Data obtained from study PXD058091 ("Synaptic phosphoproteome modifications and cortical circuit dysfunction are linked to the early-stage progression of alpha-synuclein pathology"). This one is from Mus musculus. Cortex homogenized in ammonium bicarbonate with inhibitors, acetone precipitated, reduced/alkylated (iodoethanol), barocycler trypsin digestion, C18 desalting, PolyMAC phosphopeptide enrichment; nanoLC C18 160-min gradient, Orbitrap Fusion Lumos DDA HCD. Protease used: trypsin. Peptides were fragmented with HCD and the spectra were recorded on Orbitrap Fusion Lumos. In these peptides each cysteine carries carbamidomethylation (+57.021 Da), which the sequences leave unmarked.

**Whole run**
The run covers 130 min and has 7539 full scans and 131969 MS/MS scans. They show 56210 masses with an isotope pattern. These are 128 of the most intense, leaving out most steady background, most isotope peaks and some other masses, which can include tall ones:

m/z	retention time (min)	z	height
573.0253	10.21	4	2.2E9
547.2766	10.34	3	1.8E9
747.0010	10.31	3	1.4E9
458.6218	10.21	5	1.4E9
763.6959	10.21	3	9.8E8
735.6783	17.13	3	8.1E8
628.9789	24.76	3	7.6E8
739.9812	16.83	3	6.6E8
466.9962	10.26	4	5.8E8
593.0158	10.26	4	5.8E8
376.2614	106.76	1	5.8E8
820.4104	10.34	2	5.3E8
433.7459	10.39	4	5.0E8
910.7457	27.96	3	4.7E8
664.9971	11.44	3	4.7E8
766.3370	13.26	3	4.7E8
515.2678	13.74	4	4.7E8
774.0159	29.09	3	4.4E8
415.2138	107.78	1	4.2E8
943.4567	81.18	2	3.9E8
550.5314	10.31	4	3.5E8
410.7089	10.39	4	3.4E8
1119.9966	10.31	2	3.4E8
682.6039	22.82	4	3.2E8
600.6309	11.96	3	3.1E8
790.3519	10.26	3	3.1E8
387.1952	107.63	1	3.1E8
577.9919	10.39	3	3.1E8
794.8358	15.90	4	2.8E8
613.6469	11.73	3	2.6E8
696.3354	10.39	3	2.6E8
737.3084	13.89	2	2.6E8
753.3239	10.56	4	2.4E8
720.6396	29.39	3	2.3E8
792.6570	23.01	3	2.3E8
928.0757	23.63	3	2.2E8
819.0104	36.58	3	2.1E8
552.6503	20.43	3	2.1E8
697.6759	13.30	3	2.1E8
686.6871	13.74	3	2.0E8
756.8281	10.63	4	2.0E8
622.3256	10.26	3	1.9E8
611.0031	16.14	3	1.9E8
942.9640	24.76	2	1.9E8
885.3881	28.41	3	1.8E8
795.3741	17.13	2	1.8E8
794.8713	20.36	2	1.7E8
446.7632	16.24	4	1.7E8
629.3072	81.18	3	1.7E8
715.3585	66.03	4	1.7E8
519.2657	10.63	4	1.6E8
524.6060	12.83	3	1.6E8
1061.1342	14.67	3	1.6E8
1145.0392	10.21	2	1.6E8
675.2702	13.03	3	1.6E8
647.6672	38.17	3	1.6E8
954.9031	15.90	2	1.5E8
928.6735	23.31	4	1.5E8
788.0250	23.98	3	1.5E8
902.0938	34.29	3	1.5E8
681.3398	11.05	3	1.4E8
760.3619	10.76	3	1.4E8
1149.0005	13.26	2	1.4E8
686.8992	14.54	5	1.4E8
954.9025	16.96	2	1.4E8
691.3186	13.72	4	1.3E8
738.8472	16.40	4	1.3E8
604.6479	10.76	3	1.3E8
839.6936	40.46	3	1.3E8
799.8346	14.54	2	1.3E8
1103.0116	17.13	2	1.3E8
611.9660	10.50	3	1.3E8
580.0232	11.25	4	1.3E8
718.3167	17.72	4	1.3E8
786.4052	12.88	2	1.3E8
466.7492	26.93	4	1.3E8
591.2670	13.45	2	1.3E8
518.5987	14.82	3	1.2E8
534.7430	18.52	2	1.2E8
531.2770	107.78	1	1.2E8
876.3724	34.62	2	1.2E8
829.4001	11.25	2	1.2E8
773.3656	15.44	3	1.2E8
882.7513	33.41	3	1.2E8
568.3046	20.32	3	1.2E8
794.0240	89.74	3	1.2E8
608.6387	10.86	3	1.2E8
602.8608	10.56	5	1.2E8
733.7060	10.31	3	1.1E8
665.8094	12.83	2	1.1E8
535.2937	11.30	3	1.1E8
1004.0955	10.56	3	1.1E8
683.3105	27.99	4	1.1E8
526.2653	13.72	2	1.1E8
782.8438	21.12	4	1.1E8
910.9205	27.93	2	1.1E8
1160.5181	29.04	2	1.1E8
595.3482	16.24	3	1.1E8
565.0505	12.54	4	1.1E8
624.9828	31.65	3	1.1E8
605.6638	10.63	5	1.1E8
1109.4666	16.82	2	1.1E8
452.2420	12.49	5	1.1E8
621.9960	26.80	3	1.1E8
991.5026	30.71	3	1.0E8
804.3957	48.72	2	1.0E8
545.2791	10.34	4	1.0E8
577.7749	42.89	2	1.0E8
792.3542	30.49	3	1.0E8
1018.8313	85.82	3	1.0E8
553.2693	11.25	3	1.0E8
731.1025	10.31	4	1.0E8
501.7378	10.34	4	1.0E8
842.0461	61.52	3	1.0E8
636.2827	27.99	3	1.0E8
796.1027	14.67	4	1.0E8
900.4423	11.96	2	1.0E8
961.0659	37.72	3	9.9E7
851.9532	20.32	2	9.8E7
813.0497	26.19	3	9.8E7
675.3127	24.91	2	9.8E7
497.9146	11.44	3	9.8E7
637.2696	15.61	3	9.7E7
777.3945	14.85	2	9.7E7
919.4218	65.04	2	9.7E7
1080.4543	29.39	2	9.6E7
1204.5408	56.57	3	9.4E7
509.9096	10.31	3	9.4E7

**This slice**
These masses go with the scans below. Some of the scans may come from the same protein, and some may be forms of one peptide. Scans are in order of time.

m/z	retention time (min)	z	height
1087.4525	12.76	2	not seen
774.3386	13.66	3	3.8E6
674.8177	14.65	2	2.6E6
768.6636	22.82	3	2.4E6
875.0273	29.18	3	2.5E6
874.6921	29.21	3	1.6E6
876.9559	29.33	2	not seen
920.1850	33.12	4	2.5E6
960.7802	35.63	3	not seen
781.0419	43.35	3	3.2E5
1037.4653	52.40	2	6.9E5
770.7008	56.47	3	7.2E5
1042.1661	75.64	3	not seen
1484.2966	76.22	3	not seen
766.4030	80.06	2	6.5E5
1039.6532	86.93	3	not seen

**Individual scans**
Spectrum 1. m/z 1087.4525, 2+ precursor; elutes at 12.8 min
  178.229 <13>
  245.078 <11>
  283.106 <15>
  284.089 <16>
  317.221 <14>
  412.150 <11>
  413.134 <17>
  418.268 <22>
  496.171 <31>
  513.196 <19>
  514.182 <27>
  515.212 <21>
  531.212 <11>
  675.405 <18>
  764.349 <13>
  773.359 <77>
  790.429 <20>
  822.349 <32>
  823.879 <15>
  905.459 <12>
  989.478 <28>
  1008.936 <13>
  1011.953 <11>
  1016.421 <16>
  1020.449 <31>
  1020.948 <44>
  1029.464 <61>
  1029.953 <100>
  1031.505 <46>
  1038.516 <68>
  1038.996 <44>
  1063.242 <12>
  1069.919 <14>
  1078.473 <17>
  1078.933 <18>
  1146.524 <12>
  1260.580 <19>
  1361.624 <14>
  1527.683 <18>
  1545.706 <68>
Peaks accounted for: y3 +GLK 317.22, y4 +T 418.27, y6 +EK 675.41, y7 +D 790.43, y8 +D 905.46, y15++ 822.35, b5 531.21, y10-H2O 1031.51, y11-NH3 1146.52, y12-H2O 1260.58, y13-H2O 1361.62, y15-H3PO4 1545.71, y15-H3PO4++ 773.36, y16-H3PO4++ 823.88, b3-H2O 283.11, b3-NH3 284.09, b4-H2O 412.15, b4-NH3 413.13, b5-H2O 513.20, b5-NH3 514.18, p-NH3++ 1078.93, DE internal 245.08
Possible sequences:
#1 QGDETPS(ph)TN(deam)NGSDDEKTGLK | toss-up, 45%
#2 QGDETPS(ph)TNN(deam)GSDDEKTGLK | toss-up, 45%
Protein: Rab GTPase-activating protein 1 (Rabgap1, A2AWA9)

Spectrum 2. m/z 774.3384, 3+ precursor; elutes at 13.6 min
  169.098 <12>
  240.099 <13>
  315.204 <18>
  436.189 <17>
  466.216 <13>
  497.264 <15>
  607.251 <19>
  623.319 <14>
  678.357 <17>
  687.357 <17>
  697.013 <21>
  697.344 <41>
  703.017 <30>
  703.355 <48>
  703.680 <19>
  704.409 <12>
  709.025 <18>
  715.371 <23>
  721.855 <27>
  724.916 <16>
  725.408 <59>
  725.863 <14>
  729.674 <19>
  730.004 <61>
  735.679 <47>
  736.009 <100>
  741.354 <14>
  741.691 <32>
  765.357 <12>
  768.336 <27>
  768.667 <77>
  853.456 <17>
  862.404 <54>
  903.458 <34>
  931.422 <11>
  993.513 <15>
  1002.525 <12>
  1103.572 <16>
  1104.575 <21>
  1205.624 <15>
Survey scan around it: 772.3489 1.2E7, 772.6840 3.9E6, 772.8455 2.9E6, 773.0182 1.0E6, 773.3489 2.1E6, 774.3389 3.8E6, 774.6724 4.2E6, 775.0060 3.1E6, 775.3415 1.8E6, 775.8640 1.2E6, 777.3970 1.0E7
Peaks accounted for: y3 +CEK 436.19, y6 +TLD 765.36, y7 +P 862.40, y8-H3PO4 931.42, y8-H3PO4++ 466.22, b2-NH3 240.10, b7-NH3 853.46, p-H2O+++ 768.34, p-NH3+++ 768.67
Possible sequences:
#1 QQEVTRKSAPS(ph)S(ph)PTLDCEK | long shot, 25%
#2 QQEVTRKS(ph)APSS(ph)PTLDCEK | long shot, 25%
The peaks do not settle the modification site.
Protein: Nuclear distribution protein nudE-like 1 (Ndel1, Q9ERR1), if the peptide is right

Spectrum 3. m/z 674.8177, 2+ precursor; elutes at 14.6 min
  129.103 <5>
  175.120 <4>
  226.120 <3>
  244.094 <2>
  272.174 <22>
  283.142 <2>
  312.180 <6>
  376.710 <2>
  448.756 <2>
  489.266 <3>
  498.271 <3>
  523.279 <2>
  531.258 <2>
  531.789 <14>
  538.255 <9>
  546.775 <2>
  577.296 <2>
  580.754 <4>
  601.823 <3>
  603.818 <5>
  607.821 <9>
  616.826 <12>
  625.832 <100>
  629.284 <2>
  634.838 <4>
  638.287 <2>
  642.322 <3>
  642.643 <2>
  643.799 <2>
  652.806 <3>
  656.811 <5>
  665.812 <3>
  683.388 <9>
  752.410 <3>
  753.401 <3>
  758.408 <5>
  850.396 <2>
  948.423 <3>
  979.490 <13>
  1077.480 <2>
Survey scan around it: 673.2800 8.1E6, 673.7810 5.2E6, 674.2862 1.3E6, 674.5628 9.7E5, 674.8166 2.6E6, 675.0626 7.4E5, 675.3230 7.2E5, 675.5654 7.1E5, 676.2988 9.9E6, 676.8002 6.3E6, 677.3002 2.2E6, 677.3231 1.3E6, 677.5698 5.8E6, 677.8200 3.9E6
Peaks accounted for: y1 +R 175.12, y2 +P 272.17, y4 +PE 498.27, y7++ +LER 448.76, b8 948.42, b9 +E 1077.48, y9-H3PO4++ 531.79, b7-H3PO4 753.40, b9-H3PO4 979.49, p-H3PO4++ 625.83, p-H2O++ 665.81
Possible sequences:
#1 STPS(ph)LERPEPR | toss-up, 55%
#2 S(ph)TPSLERPEPR | long shot, 5%
The peaks do not settle the modification site.
Protein: IQ motif and SEC7 domain-containing protein 1 (Iqsec1, Q8R0S2), if the peptide is right

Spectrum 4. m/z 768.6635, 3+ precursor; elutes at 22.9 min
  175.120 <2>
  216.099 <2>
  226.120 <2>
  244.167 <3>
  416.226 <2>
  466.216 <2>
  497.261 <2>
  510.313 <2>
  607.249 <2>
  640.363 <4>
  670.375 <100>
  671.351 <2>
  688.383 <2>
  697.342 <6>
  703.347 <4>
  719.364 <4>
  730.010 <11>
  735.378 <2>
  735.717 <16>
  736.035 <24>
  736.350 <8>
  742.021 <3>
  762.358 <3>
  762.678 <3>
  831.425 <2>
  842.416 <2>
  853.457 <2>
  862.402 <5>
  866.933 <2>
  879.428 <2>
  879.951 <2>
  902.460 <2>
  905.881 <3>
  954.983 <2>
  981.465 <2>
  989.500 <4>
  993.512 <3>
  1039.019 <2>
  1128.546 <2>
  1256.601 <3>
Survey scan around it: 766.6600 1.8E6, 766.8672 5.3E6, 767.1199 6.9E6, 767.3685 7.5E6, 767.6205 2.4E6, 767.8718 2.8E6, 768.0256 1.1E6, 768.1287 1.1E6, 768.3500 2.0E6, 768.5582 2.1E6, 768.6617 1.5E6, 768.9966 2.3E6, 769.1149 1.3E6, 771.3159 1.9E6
Peaks accounted for: y7 862.40, y10++ +PSS(ph) 607.25, b7 853.46, y8-H3PO4++ 466.22, b9-H3PO4 993.51, b9-H3PO4++ 497.26
Possible sequences:
#1 (pyro)-QQEVTRKS(ph)APSS(ph)PTLDCEK | toss-up, 50%
Protein: Nuclear distribution protein nudE-like 1 (Ndel1, Q9ERR1), if the peptide is right

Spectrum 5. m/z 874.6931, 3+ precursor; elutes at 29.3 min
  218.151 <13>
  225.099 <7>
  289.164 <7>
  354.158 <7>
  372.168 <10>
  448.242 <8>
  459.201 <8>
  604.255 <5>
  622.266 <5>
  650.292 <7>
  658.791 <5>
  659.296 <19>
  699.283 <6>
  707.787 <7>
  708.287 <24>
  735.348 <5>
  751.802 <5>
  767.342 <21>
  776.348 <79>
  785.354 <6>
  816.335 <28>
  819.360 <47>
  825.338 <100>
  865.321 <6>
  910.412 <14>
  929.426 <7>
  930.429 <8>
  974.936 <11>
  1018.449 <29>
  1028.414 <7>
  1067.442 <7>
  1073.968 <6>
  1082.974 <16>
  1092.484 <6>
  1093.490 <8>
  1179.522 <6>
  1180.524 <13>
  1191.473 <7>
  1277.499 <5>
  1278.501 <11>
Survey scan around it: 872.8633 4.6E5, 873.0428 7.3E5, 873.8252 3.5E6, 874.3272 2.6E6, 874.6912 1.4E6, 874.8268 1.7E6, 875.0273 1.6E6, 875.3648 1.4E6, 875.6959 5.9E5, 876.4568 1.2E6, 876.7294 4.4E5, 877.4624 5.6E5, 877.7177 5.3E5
Peaks accounted for: y2 +NR 289.16, y13++ 819.36, y17++ 1067.44, y15-H3PO4++ 910.41, y16-H3PO4++ 974.94, y17-H3PO4++ 1018.45, y18-H3PO4++ 1082.97
Possible sequences:
#1 SSGQESES(ph)IPEYTAEEEREDNR | very likely, 90%
Protein: Protein prune homolog 2 (Prune2, Q52KR3)

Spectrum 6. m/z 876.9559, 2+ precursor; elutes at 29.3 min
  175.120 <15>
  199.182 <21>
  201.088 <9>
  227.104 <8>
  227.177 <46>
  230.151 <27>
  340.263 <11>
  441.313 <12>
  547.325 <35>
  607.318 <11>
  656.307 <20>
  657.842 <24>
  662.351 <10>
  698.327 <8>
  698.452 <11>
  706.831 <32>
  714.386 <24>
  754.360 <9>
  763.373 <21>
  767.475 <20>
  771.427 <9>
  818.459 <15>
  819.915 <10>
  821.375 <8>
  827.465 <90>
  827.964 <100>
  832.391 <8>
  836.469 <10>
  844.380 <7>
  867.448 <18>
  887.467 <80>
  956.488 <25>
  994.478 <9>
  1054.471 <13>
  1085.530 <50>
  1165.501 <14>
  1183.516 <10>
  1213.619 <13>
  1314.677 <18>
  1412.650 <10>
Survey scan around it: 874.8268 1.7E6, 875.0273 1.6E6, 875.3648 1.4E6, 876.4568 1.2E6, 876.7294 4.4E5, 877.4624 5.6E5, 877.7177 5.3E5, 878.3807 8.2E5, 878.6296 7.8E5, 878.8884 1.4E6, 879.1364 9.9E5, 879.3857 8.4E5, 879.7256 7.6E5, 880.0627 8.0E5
Peaks accounted for: y1 +R 175.12, y5 547.33, y6 +D 662.35, y8 +PQ 887.47, y9 +S(ph) 1054.47, y10 +E 1183.52, y11++ +K 656.31, y12 +T 1412.65, y12++ 706.83, y13++ +I 763.37, y14++ +L 819.92, b2 +IL 227.18, b3 +I 340.26, b4 +T 441.31, b6 +KE 698.45, y9-H3PO4 956.49, y10-H3PO4 1085.53, y10-H2O 1165.50, y11-H3PO4 1213.62, y11-H3PO4++ 607.32, y12-H3PO4 1314.68, y12-H3PO4++ 657.84, y12-NH3++ 698.33, y13-H3PO4++ 714.39, y13-H2O++ 754.36, b7-H3PO4 767.48, a2 199.18, p-H3PO4++ 827.47, p-H2O++ 867.45, TK internal 230.15, p-H3PO4++ iso1 827.96
Possible sequences:
#1 ILITKES(ph)PQDSAITR with an M+1 precursor | near certain, 99%
Protein: Rab GTPase-activating protein 1 (Rabgap1, A2AWA9)

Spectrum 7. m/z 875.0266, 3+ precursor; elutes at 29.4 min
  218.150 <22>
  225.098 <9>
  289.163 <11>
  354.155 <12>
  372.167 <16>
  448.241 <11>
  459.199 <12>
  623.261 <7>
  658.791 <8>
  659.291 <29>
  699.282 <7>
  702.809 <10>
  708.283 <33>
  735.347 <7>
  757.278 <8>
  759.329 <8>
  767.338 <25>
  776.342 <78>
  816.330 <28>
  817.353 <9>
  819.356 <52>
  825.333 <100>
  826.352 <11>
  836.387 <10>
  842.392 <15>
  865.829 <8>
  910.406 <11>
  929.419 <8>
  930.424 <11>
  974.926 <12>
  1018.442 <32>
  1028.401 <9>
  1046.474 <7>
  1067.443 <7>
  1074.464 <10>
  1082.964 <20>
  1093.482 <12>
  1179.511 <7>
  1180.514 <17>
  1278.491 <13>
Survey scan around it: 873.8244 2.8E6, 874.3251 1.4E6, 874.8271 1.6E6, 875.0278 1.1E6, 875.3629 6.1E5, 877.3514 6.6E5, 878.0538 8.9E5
Peaks accounted for: y2 +NR 289.16, y13++ 819.36, y17++ 1067.44, y7-H2O 929.42, y15-H3PO4++ 910.41, y16-H3PO4++ 974.93, y17-H3PO4++ 1018.44, y18-H3PO4++ 1082.96, y7-H2O iso1 930.42
Possible sequences:
#1 SSGQESES(ph)IPEYTAEEEREDNR with an M+1 precursor | very likely, 90%
Protein: Protein prune homolog 2 (Prune2, Q52KR3)

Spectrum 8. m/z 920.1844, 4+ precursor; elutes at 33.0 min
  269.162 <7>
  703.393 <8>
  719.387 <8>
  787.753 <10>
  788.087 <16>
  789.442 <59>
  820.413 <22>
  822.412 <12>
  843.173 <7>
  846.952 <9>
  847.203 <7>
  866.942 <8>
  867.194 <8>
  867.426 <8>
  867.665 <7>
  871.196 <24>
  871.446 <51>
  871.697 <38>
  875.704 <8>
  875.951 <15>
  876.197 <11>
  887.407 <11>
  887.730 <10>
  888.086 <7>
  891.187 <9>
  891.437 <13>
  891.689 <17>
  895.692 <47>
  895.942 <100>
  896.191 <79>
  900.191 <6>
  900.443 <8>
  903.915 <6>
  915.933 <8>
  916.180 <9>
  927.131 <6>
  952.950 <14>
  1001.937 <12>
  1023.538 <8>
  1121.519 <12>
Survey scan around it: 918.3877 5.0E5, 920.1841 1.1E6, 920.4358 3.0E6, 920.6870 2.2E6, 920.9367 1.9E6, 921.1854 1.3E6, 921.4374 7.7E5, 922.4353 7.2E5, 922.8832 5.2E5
Peaks accounted for: y2 +HI 269.16, y6 703.39, y10 1121.52, y18++ 1001.94, y10-H3PO4 1023.54, y18-H3PO4++ 952.95, b16-H3PO4++ 789.44, p-H3PO4++++ 895.69, p-NH3++++ 915.93, p-H3PO4++++ iso1 895.94, p-H3PO4++++ iso2 896.19, p-NH3++++ iso1 916.18
Possible sequences:
#1 AQGIRPRPPPAAPAQS(ph)PPQS(ph)PAHSPPGS(ph)PVHTHI | long shot, 25%
#2 AQGIRPRPPPAAPAQS(ph)PPQSPAHS(ph)PPGS(ph)PVHTHI | long shot, 25%
The peaks do not settle the modification site.
Protein: Copine-5 (Cpne5, Q8JZW4), if the peptide is right

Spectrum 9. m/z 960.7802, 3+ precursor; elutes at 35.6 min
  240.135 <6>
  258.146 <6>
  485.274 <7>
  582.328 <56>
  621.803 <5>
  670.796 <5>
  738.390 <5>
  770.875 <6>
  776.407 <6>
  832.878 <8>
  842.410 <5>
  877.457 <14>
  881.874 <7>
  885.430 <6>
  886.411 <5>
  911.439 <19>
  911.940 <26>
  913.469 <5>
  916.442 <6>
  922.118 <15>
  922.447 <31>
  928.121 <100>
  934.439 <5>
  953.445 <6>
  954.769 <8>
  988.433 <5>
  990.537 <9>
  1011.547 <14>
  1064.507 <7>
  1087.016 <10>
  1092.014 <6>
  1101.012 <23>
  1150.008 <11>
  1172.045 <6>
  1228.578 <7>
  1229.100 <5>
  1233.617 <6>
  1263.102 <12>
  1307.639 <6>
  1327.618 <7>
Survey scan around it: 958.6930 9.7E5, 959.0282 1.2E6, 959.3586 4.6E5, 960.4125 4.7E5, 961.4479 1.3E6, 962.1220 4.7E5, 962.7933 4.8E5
Peaks accounted for: y5 485.27, y6 +P 582.33, y8 +GH 776.41, y9 +T 877.46, y10 +L 990.54, y12 +DQ 1233.62, y15++ +GSY 770.88, y22++ 1172.05, y23++ +L 1228.58, b2 +KE 258.15, b11++ 670.80, b15++ 881.87, b20++ 1150.01, y24-H3PO4++ 1263.10, y25-H3PO4++ 1327.62, b2-H2O 240.14, b11-H3PO4++ 621.80, b15-H3PO4++ 832.88, b17-H3PO4++ 953.45, b20-H3PO4++ 1101.01, p-H3PO4+++ 928.12, p-H2O+++ 954.77
Possible sequences:
#1 KES(ph)LSESRDLDGSYDQLTGHPPGPSK | toss-up, 60%
#2 KESLS(ph)ESRDLDGSYDQLTGHPPGPSK | long shot, 15%
#3 KESLSES(ph)RDLDGSYDQLTGHPPGPSK | long shot, 10%
The peaks do not settle the modification site.
Protein: Kv channel-interacting protein 2 (Kcnip2, Q3YAB3)

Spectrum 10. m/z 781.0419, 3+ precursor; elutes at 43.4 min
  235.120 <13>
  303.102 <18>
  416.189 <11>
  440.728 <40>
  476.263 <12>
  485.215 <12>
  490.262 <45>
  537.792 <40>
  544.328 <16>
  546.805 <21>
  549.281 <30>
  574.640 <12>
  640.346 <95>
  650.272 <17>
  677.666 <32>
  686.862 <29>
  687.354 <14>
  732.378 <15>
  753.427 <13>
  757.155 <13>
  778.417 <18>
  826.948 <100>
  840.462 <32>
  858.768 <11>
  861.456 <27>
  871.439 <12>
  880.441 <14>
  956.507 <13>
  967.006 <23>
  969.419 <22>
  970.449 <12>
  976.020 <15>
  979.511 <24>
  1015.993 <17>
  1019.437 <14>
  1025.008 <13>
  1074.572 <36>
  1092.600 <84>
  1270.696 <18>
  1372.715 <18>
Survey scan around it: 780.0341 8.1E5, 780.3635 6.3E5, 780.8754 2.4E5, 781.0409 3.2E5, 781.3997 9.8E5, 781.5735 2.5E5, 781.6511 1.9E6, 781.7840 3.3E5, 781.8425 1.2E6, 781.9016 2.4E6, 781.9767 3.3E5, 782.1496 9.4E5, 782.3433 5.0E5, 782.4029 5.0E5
Peaks accounted for: y9 969.42, y9++ 485.22, b9 956.51, b13 1372.72, b13++ 686.86, y9-H3PO4 871.44
Possible sequences:
#1 GKEKEVDGLLTSDPMGS(ph)PVSSK | toss-up, 45%
#2 GKEKEVDGLLTSDPMGSPVSS(ph)K | long shot, 10%
#3 GKEKEVDGLLTSDPMGSPVS(ph)SK | long shot, 10%
The peaks do not settle the modification site.
Protein: Ataxin-2-like protein (Atxn2l, Q7TQH0), if the peptide is right

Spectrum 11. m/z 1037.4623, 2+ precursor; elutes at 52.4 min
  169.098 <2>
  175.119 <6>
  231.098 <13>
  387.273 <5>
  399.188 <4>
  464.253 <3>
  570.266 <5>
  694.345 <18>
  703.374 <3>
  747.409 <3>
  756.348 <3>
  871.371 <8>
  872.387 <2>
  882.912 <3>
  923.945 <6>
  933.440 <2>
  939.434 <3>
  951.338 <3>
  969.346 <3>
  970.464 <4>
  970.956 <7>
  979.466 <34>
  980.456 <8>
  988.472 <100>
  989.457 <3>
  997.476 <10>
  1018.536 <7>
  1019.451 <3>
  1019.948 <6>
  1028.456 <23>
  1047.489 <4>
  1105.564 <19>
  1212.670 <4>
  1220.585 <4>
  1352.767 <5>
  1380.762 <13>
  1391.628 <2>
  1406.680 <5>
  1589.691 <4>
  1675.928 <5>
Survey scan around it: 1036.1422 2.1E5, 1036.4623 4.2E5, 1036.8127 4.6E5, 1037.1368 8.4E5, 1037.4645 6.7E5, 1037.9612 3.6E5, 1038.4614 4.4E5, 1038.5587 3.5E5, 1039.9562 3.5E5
Peaks accounted for: y1 +R 175.12, y3 +VI 387.27, y6 +SND 703.37, y9 +PAF 1018.54, y10 +S 1105.56, y11 +D 1220.59, y12 +W 1406.68, b2 +ET 231.10, b7 969.35, y16-H3PO4++ 923.95, b5-H3PO4 570.27, b6-H3PO4 756.35, b7-H3PO4 871.37, b7-H2O 951.34, p-H3PO4++ 988.47, p-H2O++ 1028.46, PA internal 169.10
Possible sequences:
#1 ETRNS(ph)WDSPAFSNDVIR | very likely, 85%
#2 ET(ph)RNSWDSPAFSNDVIR | long shot, 15%
The peaks do not settle the modification site.
Protein: IQ motif and SEC7 domain-containing protein 1 (Iqsec1, Q8R0S2)

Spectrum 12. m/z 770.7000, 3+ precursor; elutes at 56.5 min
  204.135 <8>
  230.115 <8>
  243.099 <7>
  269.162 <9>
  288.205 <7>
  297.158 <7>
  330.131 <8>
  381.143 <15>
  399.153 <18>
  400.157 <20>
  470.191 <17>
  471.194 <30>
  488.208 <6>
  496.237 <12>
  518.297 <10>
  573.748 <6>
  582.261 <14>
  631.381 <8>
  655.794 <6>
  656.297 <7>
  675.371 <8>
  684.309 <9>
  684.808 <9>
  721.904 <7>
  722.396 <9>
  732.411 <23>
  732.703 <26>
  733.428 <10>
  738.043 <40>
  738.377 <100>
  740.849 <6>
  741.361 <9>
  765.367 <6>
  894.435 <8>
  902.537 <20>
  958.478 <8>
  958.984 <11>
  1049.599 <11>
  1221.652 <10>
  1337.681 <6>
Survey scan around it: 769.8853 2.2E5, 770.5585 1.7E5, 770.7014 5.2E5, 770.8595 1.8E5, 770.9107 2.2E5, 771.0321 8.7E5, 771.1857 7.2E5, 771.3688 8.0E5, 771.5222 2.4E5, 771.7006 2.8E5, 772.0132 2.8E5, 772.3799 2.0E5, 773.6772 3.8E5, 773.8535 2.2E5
Peaks accounted for: y2 +LR 288.21, y4 +TE 518.30, y5 +L 631.38, y8 +GIT 902.54, y9 +F 1049.60, y11 +GD 1221.65, y16++ 894.44, y17++ +K 958.48, b3-H3PO4 297.16, b9-H3PO4++ 496.24, b11-H3PO4++ 582.26, b12-H3PO4++ 655.79, b13-H3PO4++ 684.31, b14-H3PO4++ 740.85, p-H3PO4+++ 738.04, b12-H3PO4++ iso1 656.30, b13-H3PO4++ iso1 684.81, p-H3PO4+++ iso1 738.38, y17++ iso1 958.98
Possible sequences:
#1 NS(ph)LKEANHDGDFGITLTELR | near certain, 99%
Protein: Plasma membrane calcium-transporting ATPase 1 (Atp2b1, G5E829)

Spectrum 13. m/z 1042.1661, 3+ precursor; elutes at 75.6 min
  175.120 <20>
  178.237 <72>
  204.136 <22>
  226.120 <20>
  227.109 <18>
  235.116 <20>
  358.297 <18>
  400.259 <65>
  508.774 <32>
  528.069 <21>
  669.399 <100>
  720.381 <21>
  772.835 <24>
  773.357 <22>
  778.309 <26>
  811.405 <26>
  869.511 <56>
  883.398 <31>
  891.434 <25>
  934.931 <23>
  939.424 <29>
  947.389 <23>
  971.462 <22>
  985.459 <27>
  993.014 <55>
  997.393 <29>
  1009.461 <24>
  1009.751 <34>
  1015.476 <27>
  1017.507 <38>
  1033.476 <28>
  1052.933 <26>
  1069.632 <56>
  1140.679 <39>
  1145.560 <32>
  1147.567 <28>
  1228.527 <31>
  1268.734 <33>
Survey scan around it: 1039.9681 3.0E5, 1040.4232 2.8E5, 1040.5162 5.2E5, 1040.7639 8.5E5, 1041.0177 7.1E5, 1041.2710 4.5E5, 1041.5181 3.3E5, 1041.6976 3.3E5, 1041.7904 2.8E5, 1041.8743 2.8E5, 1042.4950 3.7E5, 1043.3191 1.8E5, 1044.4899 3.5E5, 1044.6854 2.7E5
Peaks accounted for: y2 +GK 204.14, y4 +PV 400.26, y7 +PAT 669.40, y9 +SL 869.51, y11 +SL 1069.63, y12 +A 1140.68, y13 +Q 1268.73
Possible sequences:
#1 SAPSS(ph)PTLDCEKMDSAVQASLSLPATPVGK | long shot, 30%
#2 SAPSSPTLDCEKMDS(ph)AVQASLSLPATPVGK | long shot, 10%
#3 S(ph)APSSPTLDCEKMDSAVQASLSLPATPVGK | long shot, 10%
#4 SAPS(ph)SPTLDCEKMDSAVQASLSLPATPVGK | long shot, 5%
The peaks do not settle the modification site.
Protein: Nuclear distribution protein nudE-like 1 (Ndel1, Q9ERR1), if the peptide is right

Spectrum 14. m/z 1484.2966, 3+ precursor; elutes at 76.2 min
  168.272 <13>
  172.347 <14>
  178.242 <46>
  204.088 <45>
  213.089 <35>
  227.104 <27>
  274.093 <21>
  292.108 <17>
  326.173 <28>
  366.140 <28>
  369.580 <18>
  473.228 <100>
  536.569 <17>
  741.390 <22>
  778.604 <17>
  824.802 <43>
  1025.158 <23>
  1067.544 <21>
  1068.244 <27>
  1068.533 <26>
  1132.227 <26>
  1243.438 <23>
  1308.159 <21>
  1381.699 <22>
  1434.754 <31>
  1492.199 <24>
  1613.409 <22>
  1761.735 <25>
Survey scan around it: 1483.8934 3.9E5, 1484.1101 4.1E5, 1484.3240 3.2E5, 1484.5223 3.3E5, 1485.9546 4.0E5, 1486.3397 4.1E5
Peaks accounted for: no ion series assigned
Possible sequences: no peptide assigned

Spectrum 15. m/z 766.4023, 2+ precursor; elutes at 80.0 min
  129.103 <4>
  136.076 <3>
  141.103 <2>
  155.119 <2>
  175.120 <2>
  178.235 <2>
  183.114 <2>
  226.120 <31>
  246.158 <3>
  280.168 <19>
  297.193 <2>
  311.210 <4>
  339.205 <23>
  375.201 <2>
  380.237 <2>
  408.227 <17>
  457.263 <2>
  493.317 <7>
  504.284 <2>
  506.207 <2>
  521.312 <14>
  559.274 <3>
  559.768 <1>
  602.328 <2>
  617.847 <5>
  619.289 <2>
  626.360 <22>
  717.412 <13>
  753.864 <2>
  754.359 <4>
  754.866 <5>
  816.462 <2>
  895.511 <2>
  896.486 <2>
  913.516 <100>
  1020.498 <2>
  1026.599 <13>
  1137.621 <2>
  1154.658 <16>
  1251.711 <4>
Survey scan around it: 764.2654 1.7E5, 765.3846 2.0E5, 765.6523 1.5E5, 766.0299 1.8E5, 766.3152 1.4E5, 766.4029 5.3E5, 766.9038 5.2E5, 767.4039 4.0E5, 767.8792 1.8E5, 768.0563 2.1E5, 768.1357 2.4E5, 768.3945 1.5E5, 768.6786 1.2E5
Peaks accounted for: y1 +R 175.12, y2 +A 246.16, y3 +E 375.20, y5 +NL 602.33, y7 +TL 816.46, y8 +P 913.52, y8++ 457.26, y9 +I 1026.60, y10 +Q 1154.66, y11 +P 1251.71, y11++ 626.36, b4 506.21, b5 +I 619.29, y8-H2O 895.51, y8-NH3 896.49, y11-NH3++ 617.85, b2-H3PO4 183.11, b3-H3PO4 280.17, b4-H3PO4 408.23, b5-H3PO4 521.31, p-H3PO4++ 717.41, PQ internal 226.12, LPQ internal 339.21
Possible sequences:
#1 S(ph)LPQIPTLNLEAR | near certain, 99%
Protein: Protein-tyrosine kinase 2-beta (Ptk2b, Q9QVP9)

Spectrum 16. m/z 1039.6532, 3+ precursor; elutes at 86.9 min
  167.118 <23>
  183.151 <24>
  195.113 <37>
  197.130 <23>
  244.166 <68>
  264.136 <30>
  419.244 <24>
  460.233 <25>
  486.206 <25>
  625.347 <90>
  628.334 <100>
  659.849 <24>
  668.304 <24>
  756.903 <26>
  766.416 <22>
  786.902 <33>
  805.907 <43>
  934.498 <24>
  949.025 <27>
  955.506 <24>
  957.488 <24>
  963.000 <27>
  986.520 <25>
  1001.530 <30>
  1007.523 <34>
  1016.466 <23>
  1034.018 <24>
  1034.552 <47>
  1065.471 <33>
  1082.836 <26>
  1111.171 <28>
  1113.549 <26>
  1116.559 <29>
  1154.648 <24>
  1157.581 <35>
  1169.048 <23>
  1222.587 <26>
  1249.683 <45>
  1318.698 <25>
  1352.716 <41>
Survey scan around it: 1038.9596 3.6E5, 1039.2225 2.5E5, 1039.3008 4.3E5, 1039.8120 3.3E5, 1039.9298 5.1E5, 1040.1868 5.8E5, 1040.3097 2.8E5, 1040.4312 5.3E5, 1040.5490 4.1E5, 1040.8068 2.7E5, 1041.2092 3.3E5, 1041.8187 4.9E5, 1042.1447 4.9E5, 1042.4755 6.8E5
Peaks accounted for: no ion series assigned
Possible sequences: unknown

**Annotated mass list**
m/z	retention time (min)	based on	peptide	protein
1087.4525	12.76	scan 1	QGDETPS(ph)TN(deam)NGSDDEKTGLK (uncertain)	Rabgap1
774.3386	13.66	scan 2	QQEVTRKSAPS(ph)S(ph)PTLDCEK (only a guess)	Ndel1, if the peptide is right
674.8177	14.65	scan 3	STPS(ph)LERPEPR (uncertain)	Iqsec1, if the peptide is right
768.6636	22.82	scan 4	(pyro)-QQEVTRKS(ph)APSS(ph)PTLDCEK (only a guess)	Ndel1, if the peptide is right
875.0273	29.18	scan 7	SSGQESES(ph)IPEYTAEEEREDNR with an M+1 precursor	Prune2
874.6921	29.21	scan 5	SSGQESES(ph)IPEYTAEEEREDNR	Prune2
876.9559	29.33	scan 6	ILITKES(ph)PQDSAITR with an M+1 precursor	Rabgap1
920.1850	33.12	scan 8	AQGIRPRPPPAAPAQS(ph)PPQS(ph)PAHSPPGS(ph)PVHTHI (only a guess)	Cpne5, if the peptide is right
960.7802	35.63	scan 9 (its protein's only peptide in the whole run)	KES(ph)LSESRDLDGSYDQLTGHPPGPSK (site uncertain)	Kcnip2 (rests on one peptide)
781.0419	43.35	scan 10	GKEKEVDGLLTSDPMGS(ph)PVSSK (only a guess)	Atxn2l, if the peptide is right
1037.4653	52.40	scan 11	ETRNS(ph)WDSPAFSNDVIR (site uncertain)	Iqsec1
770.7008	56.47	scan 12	NS(ph)LKEANHDGDFGITLTELR	Atp2b1
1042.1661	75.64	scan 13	SAPSS(ph)PTLDCEKMDSAVQASLSLPATPVGK (only a guess)	Ndel1, if the peptide is right
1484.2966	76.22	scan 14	unknown	-
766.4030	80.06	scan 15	S(ph)LPQIPTLNLEAR	Ptk2b
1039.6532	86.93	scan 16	unknown	-

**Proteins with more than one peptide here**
- Scans 1 and 6: 2 peptides of Rab GTPase-activating protein 1 (Rabgap1, A2AWA9). These scans cover residues 31-50 and 589-603 of its 1064 residues.